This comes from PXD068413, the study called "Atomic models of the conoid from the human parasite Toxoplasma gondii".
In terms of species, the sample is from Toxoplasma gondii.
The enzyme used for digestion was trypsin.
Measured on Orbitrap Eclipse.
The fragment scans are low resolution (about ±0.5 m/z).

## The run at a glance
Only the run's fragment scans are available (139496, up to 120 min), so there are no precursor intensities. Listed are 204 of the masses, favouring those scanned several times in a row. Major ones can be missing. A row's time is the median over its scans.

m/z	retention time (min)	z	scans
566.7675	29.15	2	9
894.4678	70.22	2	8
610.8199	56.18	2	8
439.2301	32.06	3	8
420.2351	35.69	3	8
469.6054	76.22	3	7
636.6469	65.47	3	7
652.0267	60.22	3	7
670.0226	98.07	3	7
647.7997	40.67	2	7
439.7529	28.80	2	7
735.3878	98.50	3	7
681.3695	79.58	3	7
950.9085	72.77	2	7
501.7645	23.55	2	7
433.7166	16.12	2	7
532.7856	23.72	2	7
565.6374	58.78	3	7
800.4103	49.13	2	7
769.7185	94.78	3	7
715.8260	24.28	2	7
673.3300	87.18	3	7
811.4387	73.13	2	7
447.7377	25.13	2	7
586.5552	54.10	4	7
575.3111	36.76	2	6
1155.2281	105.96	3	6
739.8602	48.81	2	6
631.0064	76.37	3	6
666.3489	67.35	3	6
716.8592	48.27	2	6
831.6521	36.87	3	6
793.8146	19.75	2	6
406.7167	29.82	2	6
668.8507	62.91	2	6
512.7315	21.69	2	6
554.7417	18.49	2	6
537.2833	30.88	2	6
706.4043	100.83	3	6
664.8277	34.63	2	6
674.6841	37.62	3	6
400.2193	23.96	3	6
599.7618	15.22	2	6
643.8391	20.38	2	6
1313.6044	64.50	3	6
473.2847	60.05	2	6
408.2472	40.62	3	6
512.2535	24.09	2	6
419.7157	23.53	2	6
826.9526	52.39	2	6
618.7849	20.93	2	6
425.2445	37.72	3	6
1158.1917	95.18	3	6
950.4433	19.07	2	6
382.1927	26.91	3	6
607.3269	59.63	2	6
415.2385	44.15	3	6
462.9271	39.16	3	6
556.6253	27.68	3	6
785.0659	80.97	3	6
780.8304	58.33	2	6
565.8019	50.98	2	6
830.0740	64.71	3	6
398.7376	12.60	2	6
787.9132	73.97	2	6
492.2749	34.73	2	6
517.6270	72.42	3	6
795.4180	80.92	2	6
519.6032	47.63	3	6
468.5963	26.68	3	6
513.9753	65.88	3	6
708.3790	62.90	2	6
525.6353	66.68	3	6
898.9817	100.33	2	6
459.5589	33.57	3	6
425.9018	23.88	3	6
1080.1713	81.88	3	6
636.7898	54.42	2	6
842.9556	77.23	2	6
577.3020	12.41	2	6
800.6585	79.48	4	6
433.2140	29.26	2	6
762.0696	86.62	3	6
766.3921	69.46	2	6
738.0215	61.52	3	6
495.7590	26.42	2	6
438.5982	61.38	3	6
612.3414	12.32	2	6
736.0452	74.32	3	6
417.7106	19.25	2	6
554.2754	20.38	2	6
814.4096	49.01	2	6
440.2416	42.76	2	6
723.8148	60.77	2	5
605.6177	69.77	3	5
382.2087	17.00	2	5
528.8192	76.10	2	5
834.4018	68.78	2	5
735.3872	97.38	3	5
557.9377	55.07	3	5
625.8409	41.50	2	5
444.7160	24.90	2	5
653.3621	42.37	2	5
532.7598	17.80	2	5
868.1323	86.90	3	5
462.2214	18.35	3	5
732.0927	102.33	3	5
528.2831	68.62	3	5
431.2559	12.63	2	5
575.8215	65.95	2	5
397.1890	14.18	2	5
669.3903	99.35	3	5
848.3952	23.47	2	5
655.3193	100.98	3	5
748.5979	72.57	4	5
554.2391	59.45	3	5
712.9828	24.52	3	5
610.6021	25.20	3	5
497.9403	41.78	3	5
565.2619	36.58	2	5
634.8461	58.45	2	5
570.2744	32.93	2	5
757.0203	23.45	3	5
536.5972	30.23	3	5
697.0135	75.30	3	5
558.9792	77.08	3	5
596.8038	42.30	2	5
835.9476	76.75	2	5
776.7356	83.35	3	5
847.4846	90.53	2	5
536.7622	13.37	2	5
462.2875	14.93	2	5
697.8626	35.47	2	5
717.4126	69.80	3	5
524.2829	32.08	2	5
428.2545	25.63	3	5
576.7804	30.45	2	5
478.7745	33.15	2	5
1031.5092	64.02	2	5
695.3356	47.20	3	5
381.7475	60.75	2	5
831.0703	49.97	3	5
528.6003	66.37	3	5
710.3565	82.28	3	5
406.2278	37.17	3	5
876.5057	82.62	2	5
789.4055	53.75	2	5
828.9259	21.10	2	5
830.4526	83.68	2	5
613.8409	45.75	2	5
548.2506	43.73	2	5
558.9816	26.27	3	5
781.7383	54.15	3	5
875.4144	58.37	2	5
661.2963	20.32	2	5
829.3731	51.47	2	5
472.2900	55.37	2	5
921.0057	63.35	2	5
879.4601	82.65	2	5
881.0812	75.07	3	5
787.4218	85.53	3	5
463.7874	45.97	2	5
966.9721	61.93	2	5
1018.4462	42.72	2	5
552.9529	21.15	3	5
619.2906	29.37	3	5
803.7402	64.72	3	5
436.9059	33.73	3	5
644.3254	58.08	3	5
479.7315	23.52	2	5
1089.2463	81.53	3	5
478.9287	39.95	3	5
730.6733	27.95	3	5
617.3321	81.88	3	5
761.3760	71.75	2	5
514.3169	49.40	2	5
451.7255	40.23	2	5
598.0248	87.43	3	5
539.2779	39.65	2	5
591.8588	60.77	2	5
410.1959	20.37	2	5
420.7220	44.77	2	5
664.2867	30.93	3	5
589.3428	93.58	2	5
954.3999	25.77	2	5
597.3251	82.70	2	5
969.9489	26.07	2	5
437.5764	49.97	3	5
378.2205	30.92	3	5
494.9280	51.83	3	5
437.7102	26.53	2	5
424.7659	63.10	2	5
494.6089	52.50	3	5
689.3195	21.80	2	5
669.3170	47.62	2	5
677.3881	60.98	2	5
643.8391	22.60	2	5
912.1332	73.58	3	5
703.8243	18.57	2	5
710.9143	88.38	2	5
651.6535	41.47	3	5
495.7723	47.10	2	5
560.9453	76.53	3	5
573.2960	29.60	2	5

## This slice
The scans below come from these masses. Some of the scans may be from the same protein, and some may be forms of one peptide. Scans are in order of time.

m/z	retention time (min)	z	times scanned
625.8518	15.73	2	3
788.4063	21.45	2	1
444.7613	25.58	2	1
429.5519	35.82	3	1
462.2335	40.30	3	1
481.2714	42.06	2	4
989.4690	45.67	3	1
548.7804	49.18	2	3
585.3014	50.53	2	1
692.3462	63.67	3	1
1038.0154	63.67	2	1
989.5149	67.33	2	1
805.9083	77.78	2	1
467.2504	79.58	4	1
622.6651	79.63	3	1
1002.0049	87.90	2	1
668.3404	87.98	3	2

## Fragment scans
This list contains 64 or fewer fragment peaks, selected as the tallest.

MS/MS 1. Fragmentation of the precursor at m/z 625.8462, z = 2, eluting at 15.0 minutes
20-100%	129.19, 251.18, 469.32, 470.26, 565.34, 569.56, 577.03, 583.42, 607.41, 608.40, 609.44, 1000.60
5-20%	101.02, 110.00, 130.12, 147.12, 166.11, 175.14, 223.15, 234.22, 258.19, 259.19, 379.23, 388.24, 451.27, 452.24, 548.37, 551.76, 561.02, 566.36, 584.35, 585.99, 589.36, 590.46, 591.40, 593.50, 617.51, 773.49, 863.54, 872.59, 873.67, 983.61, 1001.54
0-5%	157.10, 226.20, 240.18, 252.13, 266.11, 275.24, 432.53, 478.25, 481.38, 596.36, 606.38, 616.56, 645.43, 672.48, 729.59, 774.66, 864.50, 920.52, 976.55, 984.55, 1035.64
Assigned peaks: 147.12: y1 +K, 275.24: y2 +Q, 388.24: y3 +I, 645.43: y5 +QE, 773.49: y6 +Q, 872.59: y7 +V, 1000.60: y8 +Q, 569.56: y9++ +H, 251.18: b2 +LH, 379.23: b3 +Q, 478.25: b4 +V, 606.38: b5 +Q, 863.54: b7 +QE, 976.55: b8 +I, 129.19: y1-H2O, 258.19: y2-NH3, 983.61: y8-NH3, 589.36: b5-NH3, 223.15: a2, 110.00: imm(H), 774.66: y6 13C, 864.50: b7 13C, 873.67: y7 13C, 984.55: y8-NH3 13C, 1001.54: y8 13C
Likeliest peptide: LHQVQQEIQK
Estimated probability: 99%
From: Guanylate-binding protein, N-terminal domain-containing protein (TGME49_304990, A0A125YQM6)

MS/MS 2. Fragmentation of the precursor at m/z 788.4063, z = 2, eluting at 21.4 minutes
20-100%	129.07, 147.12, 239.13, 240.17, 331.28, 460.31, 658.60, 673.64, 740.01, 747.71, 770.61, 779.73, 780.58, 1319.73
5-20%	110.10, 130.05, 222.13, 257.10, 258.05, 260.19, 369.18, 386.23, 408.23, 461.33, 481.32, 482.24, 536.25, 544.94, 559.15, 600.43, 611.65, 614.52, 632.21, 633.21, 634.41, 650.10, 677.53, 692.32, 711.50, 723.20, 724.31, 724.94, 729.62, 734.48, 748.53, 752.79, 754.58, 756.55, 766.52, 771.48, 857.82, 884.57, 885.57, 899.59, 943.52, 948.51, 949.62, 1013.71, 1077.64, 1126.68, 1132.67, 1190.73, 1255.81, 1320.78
Assigned peaks: 147.12: y1 +K, 260.19: y2 +I, 331.28: y3 +A, 460.31: y4 +E, 948.51: y8, 1077.64: y9 +E, 1190.73: y10 +L, 1319.73: y11 +E, 257.10: b2 +QK, 386.23: b3 +E, 129.07: y1-H2O, 239.13: b2-H2O, 369.18: b3-NH3, 481.32: b4-H2O, 482.24: b4-NH3, 600.43: a5, 779.73: parent-H2O++, 949.62: y8 13C, 1320.78: y11 13C
Likeliest peptide: QKELEM(+15.99)QNVEAIK
Estimated probability: 99%
From: Guanylate-binding protein, N-terminal domain-containing protein (TGME49_304990, A0A125YQM6)

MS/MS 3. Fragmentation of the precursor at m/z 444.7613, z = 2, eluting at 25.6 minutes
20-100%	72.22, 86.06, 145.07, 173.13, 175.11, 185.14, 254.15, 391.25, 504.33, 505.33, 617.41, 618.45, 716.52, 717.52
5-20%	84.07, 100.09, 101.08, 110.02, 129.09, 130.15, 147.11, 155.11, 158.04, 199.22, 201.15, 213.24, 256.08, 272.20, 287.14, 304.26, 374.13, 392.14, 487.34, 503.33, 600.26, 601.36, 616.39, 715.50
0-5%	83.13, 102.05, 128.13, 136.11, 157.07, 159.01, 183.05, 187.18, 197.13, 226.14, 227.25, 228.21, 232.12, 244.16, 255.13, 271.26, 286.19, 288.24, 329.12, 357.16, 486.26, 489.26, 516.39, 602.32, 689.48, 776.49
Assigned peaks: 175.11: y1 +R, 304.26: y2 +E, 391.25: y3 +S, 504.33: y4 +L, 617.41: y5 +L, 716.52: y6 +V, 173.13: b2 +AT, 272.20: b3 +V, 286.19: y2-H2O, 287.14: y2-NH3, 374.13: y3-NH3, 486.26: y4-H2O, 487.34: y4-NH3, 155.11: b2-H2O, 254.15: b3-H2O, 145.07: a2, 244.16: a3, 72.22: imm(V), 86.06: imm(L/I), 392.14: y3 13C, 505.33: y4 13C, 618.45: y5 13C, 717.52: y6 13C
Likeliest peptide: ATVLLSER
Estimated probability: 99%
From: Guanylate-binding protein, N-terminal domain-containing protein (TGME49_304990, A0A125YQM6)

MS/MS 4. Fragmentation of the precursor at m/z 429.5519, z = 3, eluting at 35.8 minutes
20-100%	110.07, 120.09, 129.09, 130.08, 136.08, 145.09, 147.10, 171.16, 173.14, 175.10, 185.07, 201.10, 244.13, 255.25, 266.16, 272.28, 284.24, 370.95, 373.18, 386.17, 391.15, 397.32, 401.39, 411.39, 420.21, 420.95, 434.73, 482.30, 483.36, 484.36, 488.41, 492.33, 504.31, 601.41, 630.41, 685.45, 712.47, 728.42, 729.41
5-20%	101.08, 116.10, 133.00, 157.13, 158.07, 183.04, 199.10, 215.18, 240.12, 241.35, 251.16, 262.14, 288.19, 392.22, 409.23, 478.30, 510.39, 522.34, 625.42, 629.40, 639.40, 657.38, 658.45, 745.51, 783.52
Assigned peaks: 147.10: y1 +K, 284.24: y2 +H, 397.32: y3 +L, 510.39: y4 +I, 625.42: y5 +D, 712.47: y6 +S, 783.52: y7 +A, 262.14: b2 +C(+57.02)T, 391.15: b3 +E, 504.31: b4 +I, 288.19: b5++ +A, 129.09: y1-H2O, 266.16: y2-H2O, 492.33: y4-H2O, 244.13: b2-H2O, 373.18: b3-H2O, 110.07: imm(H)
Likeliest peptide: C(+57.02)TEIASDILHK
Estimated probability: 99%
From: Guanylate-binding protein, N-terminal domain-containing protein (TGME49_304990, A0A125YQM6)

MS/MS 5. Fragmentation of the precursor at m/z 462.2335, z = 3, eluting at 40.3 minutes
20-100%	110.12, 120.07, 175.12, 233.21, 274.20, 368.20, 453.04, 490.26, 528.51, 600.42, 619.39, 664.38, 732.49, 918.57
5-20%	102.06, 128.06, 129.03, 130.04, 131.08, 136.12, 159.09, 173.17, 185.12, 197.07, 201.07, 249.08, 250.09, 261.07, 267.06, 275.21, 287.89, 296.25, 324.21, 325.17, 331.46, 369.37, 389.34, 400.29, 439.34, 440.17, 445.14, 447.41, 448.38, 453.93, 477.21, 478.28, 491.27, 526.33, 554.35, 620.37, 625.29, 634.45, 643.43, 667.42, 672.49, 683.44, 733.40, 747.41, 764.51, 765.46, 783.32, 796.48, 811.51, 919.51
Assigned peaks: 175.12: y1 +R, 274.20: y2 +V, 389.34: y3 +D, 490.26: y4 +T, 619.39: y5 +E, 732.49: y6 +L, 918.57: y7 +W, 528.51: y8++ +H, 643.43: y10++ +TE, 201.07: b2 +VT, 634.45: y10-H2O++, 173.17: a2, 110.12: imm(H), 159.09: imm(W), 491.27: y4 13C, 620.37: y5 13C, 733.40: y6 13C, 919.51: y7 13C
Likeliest peptide: VTEHWLETDVR
Estimated probability: 99%
From: Guanylate-binding protein, N-terminal domain-containing protein (TGME49_304990, A0A125YQM6)

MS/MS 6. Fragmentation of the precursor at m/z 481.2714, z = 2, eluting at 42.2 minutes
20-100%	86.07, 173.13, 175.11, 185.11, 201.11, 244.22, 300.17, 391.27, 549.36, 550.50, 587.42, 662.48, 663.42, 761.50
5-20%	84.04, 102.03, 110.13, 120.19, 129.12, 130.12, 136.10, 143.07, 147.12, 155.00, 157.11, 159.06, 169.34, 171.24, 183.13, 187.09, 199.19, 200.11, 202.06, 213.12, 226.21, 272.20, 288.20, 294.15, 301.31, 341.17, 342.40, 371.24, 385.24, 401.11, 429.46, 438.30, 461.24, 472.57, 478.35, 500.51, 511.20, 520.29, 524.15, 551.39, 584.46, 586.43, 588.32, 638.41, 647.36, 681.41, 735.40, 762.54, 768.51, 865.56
Assigned peaks: 147.12: y1 +K, 244.22: y2 +P, 391.27: y3 +F, 478.35: y4 +S, 549.36: y5 +A, 662.48: y6 +I, 761.50: y7 +V, 201.11: b2 +AE, 300.17: b3 +V, 129.12: y1-H2O, 226.21: y2-H2O, 461.24: y4-NH3, 183.13: b2-H2O, 173.13: a2, 272.20: a3, 385.24: a4, 472.57: parent-H2O++, 86.07: imm(L/I), 120.19: imm(F), 550.50: y5 13C, 762.54: y7 13C
Likeliest peptide: AEVIASFPK
Estimated probability: 99%
From: Guanylate-binding protein, N-terminal domain-containing protein (TGME49_304990, A0A125YQM6)

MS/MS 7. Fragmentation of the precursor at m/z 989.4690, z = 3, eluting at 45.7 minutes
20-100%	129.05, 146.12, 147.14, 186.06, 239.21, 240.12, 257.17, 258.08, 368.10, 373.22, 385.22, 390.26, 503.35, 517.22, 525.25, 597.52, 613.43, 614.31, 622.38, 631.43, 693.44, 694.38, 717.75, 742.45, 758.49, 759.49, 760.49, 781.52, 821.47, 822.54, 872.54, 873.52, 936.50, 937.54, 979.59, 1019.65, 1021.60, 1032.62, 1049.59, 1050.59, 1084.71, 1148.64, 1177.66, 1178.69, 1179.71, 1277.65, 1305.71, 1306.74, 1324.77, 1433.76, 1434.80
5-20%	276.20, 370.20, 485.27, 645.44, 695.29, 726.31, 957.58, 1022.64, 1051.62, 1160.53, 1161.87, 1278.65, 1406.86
Assigned peaks: 147.14: y1 +K, 276.20: y2 +E, 390.26: y3 +N, 503.35: y4 +L, 631.43: y5 +Q, 759.49: y6 +Q, 872.54: y7 +I, 1019.65: y8 +M(+15.99), 1148.64: y9 +E, 1277.65: y10 +E, 186.06: b2 +GQ, 485.27: b5 +EGL, 622.38: b6 +H, 693.44: b7 +A, 821.47: b8 +Q, 936.50: b9 +D, 1049.59: b10 +I, 525.25: b10++, 1177.66: b11 +Q, 1305.71: b12 +Q, 1433.76: b13 +Q, 717.75: b13++, 781.52: b14++ +Q, 373.22: y3-NH3, 613.43: y5-H2O, 742.45: y6-NH3, 758.49: y12-H2O++, 1032.62: b10-NH3, 1021.60: a10, 760.49: y6 13C, 873.52: y7 13C, 937.54: b9 13C, 1050.59: b10 13C, 1178.69: b11 13C, 1278.65: y10 13C, 1306.74: b12 13C, 1434.80: b13 13C
Likeliest peptide: GQEGLHAQDIQQQQQEEM(+15.99)IQQLNEK
Estimated probability: 99%
From: Guanylate-binding protein, N-terminal domain-containing protein (TGME49_304990, A0A125YQM6)

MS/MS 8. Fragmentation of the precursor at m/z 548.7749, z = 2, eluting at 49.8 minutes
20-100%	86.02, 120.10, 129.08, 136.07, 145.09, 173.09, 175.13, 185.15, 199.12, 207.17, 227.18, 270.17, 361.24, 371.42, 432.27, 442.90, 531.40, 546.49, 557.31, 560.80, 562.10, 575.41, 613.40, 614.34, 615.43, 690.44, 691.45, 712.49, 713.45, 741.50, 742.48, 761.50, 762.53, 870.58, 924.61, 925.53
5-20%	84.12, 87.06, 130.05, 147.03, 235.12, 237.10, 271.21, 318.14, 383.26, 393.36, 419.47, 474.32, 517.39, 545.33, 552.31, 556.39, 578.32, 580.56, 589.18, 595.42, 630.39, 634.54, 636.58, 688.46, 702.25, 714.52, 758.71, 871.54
Assigned peaks: 175.13: y1 +R, 361.24: y2 +W, 474.32: y3 +I, 575.41: y4 +T, 690.44: y5 +D, 761.50: y6 +A, 924.61: y7 +Y, 173.09: b2 +AT, 318.14: b3-H2O, 145.09: a2, 86.02: imm(L/I), 136.07: imm(Y), 691.45: y5 13C, 762.53: y6 13C, 925.53: y7 13C
Likeliest peptide: ATYADTIWR
Estimated probability: 99%
From: Guanylate-binding protein, N-terminal domain-containing protein (TGME49_304990, A0A125YQM6)

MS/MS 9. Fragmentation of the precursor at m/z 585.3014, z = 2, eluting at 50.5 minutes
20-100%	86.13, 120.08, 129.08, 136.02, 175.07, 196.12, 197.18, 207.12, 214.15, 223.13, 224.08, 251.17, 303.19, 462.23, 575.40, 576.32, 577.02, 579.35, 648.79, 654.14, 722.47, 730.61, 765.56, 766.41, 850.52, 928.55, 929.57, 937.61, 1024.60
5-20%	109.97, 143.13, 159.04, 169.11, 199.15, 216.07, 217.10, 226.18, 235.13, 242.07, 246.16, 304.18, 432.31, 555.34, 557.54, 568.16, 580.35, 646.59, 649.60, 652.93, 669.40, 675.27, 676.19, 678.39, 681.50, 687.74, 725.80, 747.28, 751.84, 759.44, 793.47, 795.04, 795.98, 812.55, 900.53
Assigned peaks: 175.07: y1 +R, 303.19: y2 +Q, 432.31: y3 +E, 579.35: y4 +F, 678.39: y5 +V, 765.56: y6 +S, 928.55: y7 +Y, 242.07: b2 +QI, 1024.60: y8-NH3, 214.15: a2, 86.13: imm(L/I), 120.08: imm(F), 136.02: imm(Y), 580.35: y4 13C, 929.57: y7 13C
Likeliest peptide: QIYSVFEQR
Estimated probability: 99%
From: Guanylate-binding protein, N-terminal domain-containing protein (TGME49_304990, A0A125YQM6)

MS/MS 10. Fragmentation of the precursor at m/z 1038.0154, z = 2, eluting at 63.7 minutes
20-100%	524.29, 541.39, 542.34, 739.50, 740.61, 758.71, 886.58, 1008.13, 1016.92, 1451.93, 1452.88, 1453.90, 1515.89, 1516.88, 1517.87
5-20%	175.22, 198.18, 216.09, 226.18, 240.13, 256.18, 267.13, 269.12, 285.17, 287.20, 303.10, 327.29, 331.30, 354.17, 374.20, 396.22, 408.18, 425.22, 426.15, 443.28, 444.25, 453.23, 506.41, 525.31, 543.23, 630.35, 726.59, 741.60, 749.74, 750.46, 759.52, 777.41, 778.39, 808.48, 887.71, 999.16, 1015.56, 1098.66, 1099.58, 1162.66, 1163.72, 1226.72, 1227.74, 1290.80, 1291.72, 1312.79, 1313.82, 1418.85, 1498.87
Assigned peaks: 175.22: y1 +R, 331.30: y3 +GV, 541.39: y5 +PL, 739.50: y7 +PT, 886.58: y8 +F, 1015.56: y9 +E, 1162.66: y10 +M(+15.99), 1290.80: y11 +Q, 1418.85: y12 +Q, 1515.89: y13 +P, 758.71: y13++, 287.20: b3 +ASQ, 374.20: b4 +S, 256.18: y2-H2O, 524.29: y5-NH3, 1498.87: y13-NH3, 269.12: b3-H2O, 443.28: b5-H2O, 525.31: y5-NH3 13C, 740.61: y7 13C, 887.71: y8 13C, 1163.72: y10 13C, 1291.72: y11 13C, 1516.88: y13 13C
Likeliest peptide: ASQSSVPQQM(+15.99)EFPTPLGVR
Estimated probability: 99%
From: Guanylate-binding protein, N-terminal domain-containing protein (TGME49_304990, A0A125YQM6)

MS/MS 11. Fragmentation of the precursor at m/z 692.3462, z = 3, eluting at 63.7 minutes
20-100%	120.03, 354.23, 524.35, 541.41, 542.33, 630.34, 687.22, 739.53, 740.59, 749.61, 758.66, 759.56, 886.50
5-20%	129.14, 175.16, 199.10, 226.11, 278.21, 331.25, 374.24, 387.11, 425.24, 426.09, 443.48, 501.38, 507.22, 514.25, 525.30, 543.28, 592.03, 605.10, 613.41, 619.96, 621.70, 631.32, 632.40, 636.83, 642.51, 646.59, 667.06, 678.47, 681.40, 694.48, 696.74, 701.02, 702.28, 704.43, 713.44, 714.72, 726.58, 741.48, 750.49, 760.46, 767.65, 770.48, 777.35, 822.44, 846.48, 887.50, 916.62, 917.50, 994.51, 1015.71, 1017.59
The same neutral mass as scan 10, at another charge and at about the same time. Shared peaks include scan 10's b4, y1, y3, y5, y7, y8, y9 and y13++.
Assigned peaks: 175.16: y1 +R, 331.25: y3 +GV, 541.41: y5 +PL, 642.51: y6 +T, 739.53: y7 +P, 886.50: y8 +F, 1015.71: y9 +E, 758.66: y13++, 374.24: b4, 524.35: y5-NH3, 542.33: b6-H2O, 120.03: imm(F), 740.59: y7 13C, 887.50: y8 13C
Likeliest peptide: ASQSSVPQQM(+15.99)EFPTPLGVR
Estimated probability: 99%
From: Guanylate-binding protein, N-terminal domain-containing protein (TGME49_304990, A0A125YQM6)

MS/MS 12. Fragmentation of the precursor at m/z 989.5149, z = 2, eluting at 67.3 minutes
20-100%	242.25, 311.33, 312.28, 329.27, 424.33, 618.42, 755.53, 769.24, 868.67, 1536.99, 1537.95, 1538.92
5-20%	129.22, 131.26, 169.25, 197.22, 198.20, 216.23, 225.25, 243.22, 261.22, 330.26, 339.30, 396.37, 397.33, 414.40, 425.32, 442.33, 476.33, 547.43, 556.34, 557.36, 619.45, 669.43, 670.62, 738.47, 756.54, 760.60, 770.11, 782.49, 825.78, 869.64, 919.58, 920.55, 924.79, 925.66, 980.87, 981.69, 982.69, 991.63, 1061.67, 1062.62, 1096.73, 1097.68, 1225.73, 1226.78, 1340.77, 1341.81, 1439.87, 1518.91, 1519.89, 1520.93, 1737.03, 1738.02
Assigned peaks: 261.22: y2 +NK, 476.33: y4 +SQ, 547.43: y5 +A, 618.42: y6 +A, 755.53: y7 +H, 868.67: y8 +L, 981.69: y9 +I, 1096.73: y10 +D, 1225.73: y11 +E, 1340.77: y12 +D, 1439.87: y13 +V, 1536.99: y14 +P, 769.24: y14++, 825.78: y15++ +L, 1737.03: y16 +S, 242.25: b2 +IQ, 329.27: b3 +S, 442.33: b4 +L, 129.22: y1-H2O, 738.47: y7-NH3, 1518.91: y14-H2O, 1519.89: y14-NH3, 225.25: b2-NH3, 311.33: b3-H2O, 424.33: b4-H2O, 414.40: a4, 980.87: parent-H2O++, 619.45: y6 13C, 756.54: y7 13C, 982.69: y9 13C, 1097.68: y10 13C, 1226.78: y11 13C, 1341.81: y12 13C, 1520.93: y14-NH3 13C, 1537.95: y14 13C, 1738.02: y16 13C
Likeliest peptide: IQSLPVDEDILHAASQNK
Estimated probability: 99%
From: Guanylate-binding protein, N-terminal domain-containing protein (TGME49_304990, A0A125YQM6)

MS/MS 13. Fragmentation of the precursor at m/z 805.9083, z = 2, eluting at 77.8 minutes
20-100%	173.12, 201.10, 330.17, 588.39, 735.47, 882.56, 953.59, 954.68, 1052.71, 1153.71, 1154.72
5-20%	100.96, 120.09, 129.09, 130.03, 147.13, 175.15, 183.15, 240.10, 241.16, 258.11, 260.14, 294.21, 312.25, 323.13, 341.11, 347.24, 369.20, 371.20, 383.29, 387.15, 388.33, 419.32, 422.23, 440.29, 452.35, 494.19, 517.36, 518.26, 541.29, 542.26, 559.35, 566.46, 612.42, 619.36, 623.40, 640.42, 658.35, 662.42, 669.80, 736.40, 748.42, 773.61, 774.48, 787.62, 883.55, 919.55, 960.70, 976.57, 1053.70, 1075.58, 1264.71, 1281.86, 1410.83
Assigned peaks: 147.13: y1 +K, 260.14: y2 +L, 388.33: y3 +Q, 517.36: y4 +E, 588.39: y5 +A, 735.47: y6 +F, 882.56: y7 +F, 953.59: y8 +A, 1052.71: y9 +V, 1153.71: y10 +T, 1281.86: y11 +Q, 1410.83: y12 +E, 201.10: b2 +AE, 330.17: b3 +E, 559.35: b5 +QT, 658.35: b6 +V, 129.09: y1-H2O, 130.03: y1-NH3, 371.20: y3-NH3, 1264.71: y11-NH3, 183.15: b2-H2O, 312.25: b3-H2O, 440.29: b4-H2O, 541.29: b5-H2O, 640.42: b6-H2O, 173.12: a2, 120.09: imm(F), 736.40: y6 13C, 883.55: y7 13C, 954.68: y8 13C, 1053.70: y9 13C, 1154.72: y10 13C
Likeliest peptide: AEEQTVAFFAEQLK
Estimated probability: 99%
From: Guanylate-binding protein, N-terminal domain-containing protein (TGME49_304990, A0A125YQM6)

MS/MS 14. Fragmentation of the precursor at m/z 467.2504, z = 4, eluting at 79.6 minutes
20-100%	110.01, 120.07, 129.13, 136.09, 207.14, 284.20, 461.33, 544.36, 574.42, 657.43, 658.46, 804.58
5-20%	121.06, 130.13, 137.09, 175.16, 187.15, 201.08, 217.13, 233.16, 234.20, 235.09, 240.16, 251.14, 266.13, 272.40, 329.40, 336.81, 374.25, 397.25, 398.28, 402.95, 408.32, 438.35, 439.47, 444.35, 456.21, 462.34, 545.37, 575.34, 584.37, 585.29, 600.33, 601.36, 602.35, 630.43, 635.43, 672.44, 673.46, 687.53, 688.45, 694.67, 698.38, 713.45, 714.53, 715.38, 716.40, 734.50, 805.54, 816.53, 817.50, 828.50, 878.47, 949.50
Assigned peaks: 284.20: y2 +HK, 397.25: y3 +L, 544.36: y4 +F, 657.43: y5 +L, 329.40: y5++, 804.58: y6 +F, 402.95: y6++, 630.43: y10++, 694.67: y11++ +K, 816.53: y13++ +DE, 235.09: b2 +AY, 240.16: b4++ +DE, 949.50: b8, 574.42: b14+++, 129.13: y1-H2O, 217.13: b2-H2O, 207.14: a2, 110.01: imm(H), 120.07: imm(F), 136.09: imm(Y), 545.37: y4 13C, 658.46: y5 13C
Likeliest peptide: AYDEKVENLFLFLHK
Estimated probability: 99%
From: Guanylate-binding protein, N-terminal domain-containing protein (TGME49_304990, A0A125YQM6)

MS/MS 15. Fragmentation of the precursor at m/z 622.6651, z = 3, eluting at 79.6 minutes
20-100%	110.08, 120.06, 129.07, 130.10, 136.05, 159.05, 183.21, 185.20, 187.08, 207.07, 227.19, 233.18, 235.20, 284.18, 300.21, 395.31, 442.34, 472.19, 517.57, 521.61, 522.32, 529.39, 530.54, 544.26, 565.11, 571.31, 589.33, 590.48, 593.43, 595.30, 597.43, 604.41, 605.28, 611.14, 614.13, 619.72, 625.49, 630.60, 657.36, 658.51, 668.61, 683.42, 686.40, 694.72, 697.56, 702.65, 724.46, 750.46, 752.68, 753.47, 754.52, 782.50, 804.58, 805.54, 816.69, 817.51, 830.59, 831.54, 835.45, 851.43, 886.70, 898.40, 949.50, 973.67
The same neutral mass as scan 14, at another charge and at about the same time. Recurring here: that scan's b8, y2, y4, y5, y6, y10++, y11++ and y13++.
Assigned peaks: 284.18: y2 +HK, 544.26: y4 +FL, 657.36: y5 +L, 804.58: y6 +F, 630.60: y10++, 694.72: y11++ +K, 816.69: y13++ +DE, 898.40: y14++ +Y, 235.20: b2 +AY, 835.45: b7, 949.50: b8 +N, 129.07: y1-H2O, 851.43: b14-H2O++, 207.07: a2, 110.08: imm(H), 120.06: imm(F), 136.05: imm(Y), 805.54: y6 13C
Likeliest peptide: AYDEKVENLFLFLHK
Estimated probability: 99%
From: Guanylate-binding protein, N-terminal domain-containing protein (TGME49_304990, A0A125YQM6)

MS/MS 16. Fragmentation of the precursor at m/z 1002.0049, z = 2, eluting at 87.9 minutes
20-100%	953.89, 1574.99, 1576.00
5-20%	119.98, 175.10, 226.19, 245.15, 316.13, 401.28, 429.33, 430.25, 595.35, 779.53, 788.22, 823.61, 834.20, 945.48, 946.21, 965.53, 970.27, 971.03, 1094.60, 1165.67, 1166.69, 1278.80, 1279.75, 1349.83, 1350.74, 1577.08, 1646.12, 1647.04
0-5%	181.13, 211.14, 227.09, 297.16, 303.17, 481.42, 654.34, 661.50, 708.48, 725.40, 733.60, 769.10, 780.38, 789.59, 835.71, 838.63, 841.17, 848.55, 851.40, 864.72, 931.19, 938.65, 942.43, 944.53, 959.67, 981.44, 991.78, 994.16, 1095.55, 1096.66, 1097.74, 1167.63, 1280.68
Assigned peaks: 175.10: y1 +R, 303.17: y2 +Q, 595.35: y4 +YE, 779.53: y6 +AI, 965.53: y7 +W, 1094.60: y8 +E, 1165.67: y9 +A, 1349.83: y11 +AL, 1574.99: y13 +PQ, 788.22: y13++, 823.61: y14++ +A, 945.48: y16++ +PM(+15.99), 211.14: b2 +LP, 429.33: b4 +M(+15.99)A, 654.34: b6 +PQ, 725.40: b7 +A, 838.63: b8 +L, 401.28: a4, 780.38: y6 13C, 1095.55: y8 13C, 1166.69: y9 13C, 1350.74: y11 13C, 1576.00: y13 13C
Likeliest peptide: LPM(+15.99)APQALAEWAIYEQR
Estimated probability: 99%
From: Guanylate-binding protein, N-terminal domain-containing protein (TGME49_304990, A0A125YQM6)

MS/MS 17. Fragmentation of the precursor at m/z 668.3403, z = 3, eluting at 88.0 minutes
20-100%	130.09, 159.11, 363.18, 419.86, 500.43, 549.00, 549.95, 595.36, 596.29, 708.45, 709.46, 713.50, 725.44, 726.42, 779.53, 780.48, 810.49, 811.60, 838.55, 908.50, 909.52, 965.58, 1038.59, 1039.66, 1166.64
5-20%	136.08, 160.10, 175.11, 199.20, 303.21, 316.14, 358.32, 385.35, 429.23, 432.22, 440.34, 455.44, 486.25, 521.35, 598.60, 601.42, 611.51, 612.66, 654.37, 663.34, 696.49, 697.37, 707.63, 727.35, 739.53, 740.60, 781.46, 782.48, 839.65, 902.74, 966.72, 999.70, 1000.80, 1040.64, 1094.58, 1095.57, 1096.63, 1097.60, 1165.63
Same neutral mass as scan 16, in a different charge state and at about the same time. Recurring here: that scan's b8, y1, y2, y4, y6, y7, y8 and y9.
Assigned peaks: 175.11: y1 +R, 303.21: y2 +Q, 432.22: y3 +E, 595.36: y4 +Y, 708.45: y5 +I, 779.53: y6 +A, 965.58: y7 +W, 1094.58: y8 +E, 1165.63: y9 +A, 739.53: y12++ +QAL, 358.32: b3 +LPM(+15.99), 429.23: b4 +A, 654.37: b6 +PQ, 725.44: b7 +A, 838.55: b8 +L, 419.86: b8++, 909.52: b9 +A, 455.44: b9++, 1038.59: b10 +E, 136.08: imm(Y), 159.11: imm(W), 596.29: y4 13C, 709.46: y5 13C, 780.48: y6 13C, 839.65: b8 13C, 966.72: y7 13C, 1039.66: b10 13C
Likeliest peptide: LPM(+15.99)APQALAEWAIYEQR
Estimated probability: 99%
From: Guanylate-binding protein, N-terminal domain-containing protein (TGME49_304990, A0A125YQM6)

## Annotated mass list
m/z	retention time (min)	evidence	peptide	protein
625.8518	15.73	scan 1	LHQVQQEIQK	Guanylate-binding protein, N-terminal domain-containing protein (A0A125YQM6)
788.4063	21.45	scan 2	QKELEM(+15.99)QNVEAIK	Guanylate-binding protein, N-terminal domain-containing protein (A0A125YQM6)
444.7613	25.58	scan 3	ATVLLSER	Guanylate-binding protein, N-terminal domain-containing protein (A0A125YQM6)
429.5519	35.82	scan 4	C(+57.02)TEIASDILHK	Guanylate-binding protein, N-terminal domain-containing protein (A0A125YQM6)
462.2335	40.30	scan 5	VTEHWLETDVR	Guanylate-binding protein, N-terminal domain-containing protein (A0A125YQM6)
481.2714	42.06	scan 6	AEVIASFPK	Guanylate-binding protein, N-terminal domain-containing protein (A0A125YQM6)
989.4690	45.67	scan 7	GQEGLHAQDIQQQQQEEM(+15.99)IQQLNEK	Guanylate-binding protein, N-terminal domain-containing protein (A0A125YQM6)
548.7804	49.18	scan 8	ATYADTIWR	Guanylate-binding protein, N-terminal domain-containing protein (A0A125YQM6)
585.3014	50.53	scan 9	QIYSVFEQR	Guanylate-binding protein, N-terminal domain-containing protein (A0A125YQM6)
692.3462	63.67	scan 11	ASQSSVPQQM(+15.99)EFPTPLGVR	Guanylate-binding protein, N-terminal domain-containing protein (A0A125YQM6)
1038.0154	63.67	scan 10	ASQSSVPQQM(+15.99)EFPTPLGVR	Guanylate-binding protein, N-terminal domain-containing protein (A0A125YQM6)
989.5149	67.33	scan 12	IQSLPVDEDILHAASQNK	Guanylate-binding protein, N-terminal domain-containing protein (A0A125YQM6)
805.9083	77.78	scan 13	AEEQTVAFFAEQLK	Guanylate-binding protein, N-terminal domain-containing protein (A0A125YQM6)
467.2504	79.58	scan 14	AYDEKVENLFLFLHK	Guanylate-binding protein, N-terminal domain-containing protein (A0A125YQM6)
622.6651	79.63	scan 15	AYDEKVENLFLFLHK	Guanylate-binding protein, N-terminal domain-containing protein (A0A125YQM6)
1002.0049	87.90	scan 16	LPM(+15.99)APQALAEWAIYEQR	Guanylate-binding protein, N-terminal domain-containing protein (A0A125YQM6)
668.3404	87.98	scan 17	LPM(+15.99)APQALAEWAIYEQR	Guanylate-binding protein, N-terminal domain-containing protein (A0A125YQM6)

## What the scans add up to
- Scans 1, 2, 3, 4, 5, 6, 7, 8, 9, 10, 11, 12, 13, 14, 15, 16 and 17: 14 peptides of Guanylate-binding protein, N-terminal domain-containing protein (TGME49_304990, A0A125YQM6). These scans cover residues 712-736, 760-769, 774-790, 819-833, 846-859, 899-907, 927-937, 944-970, 1004-1016, 1064-1071, 1076-1095 and 1233-1251 of its 1281 residues.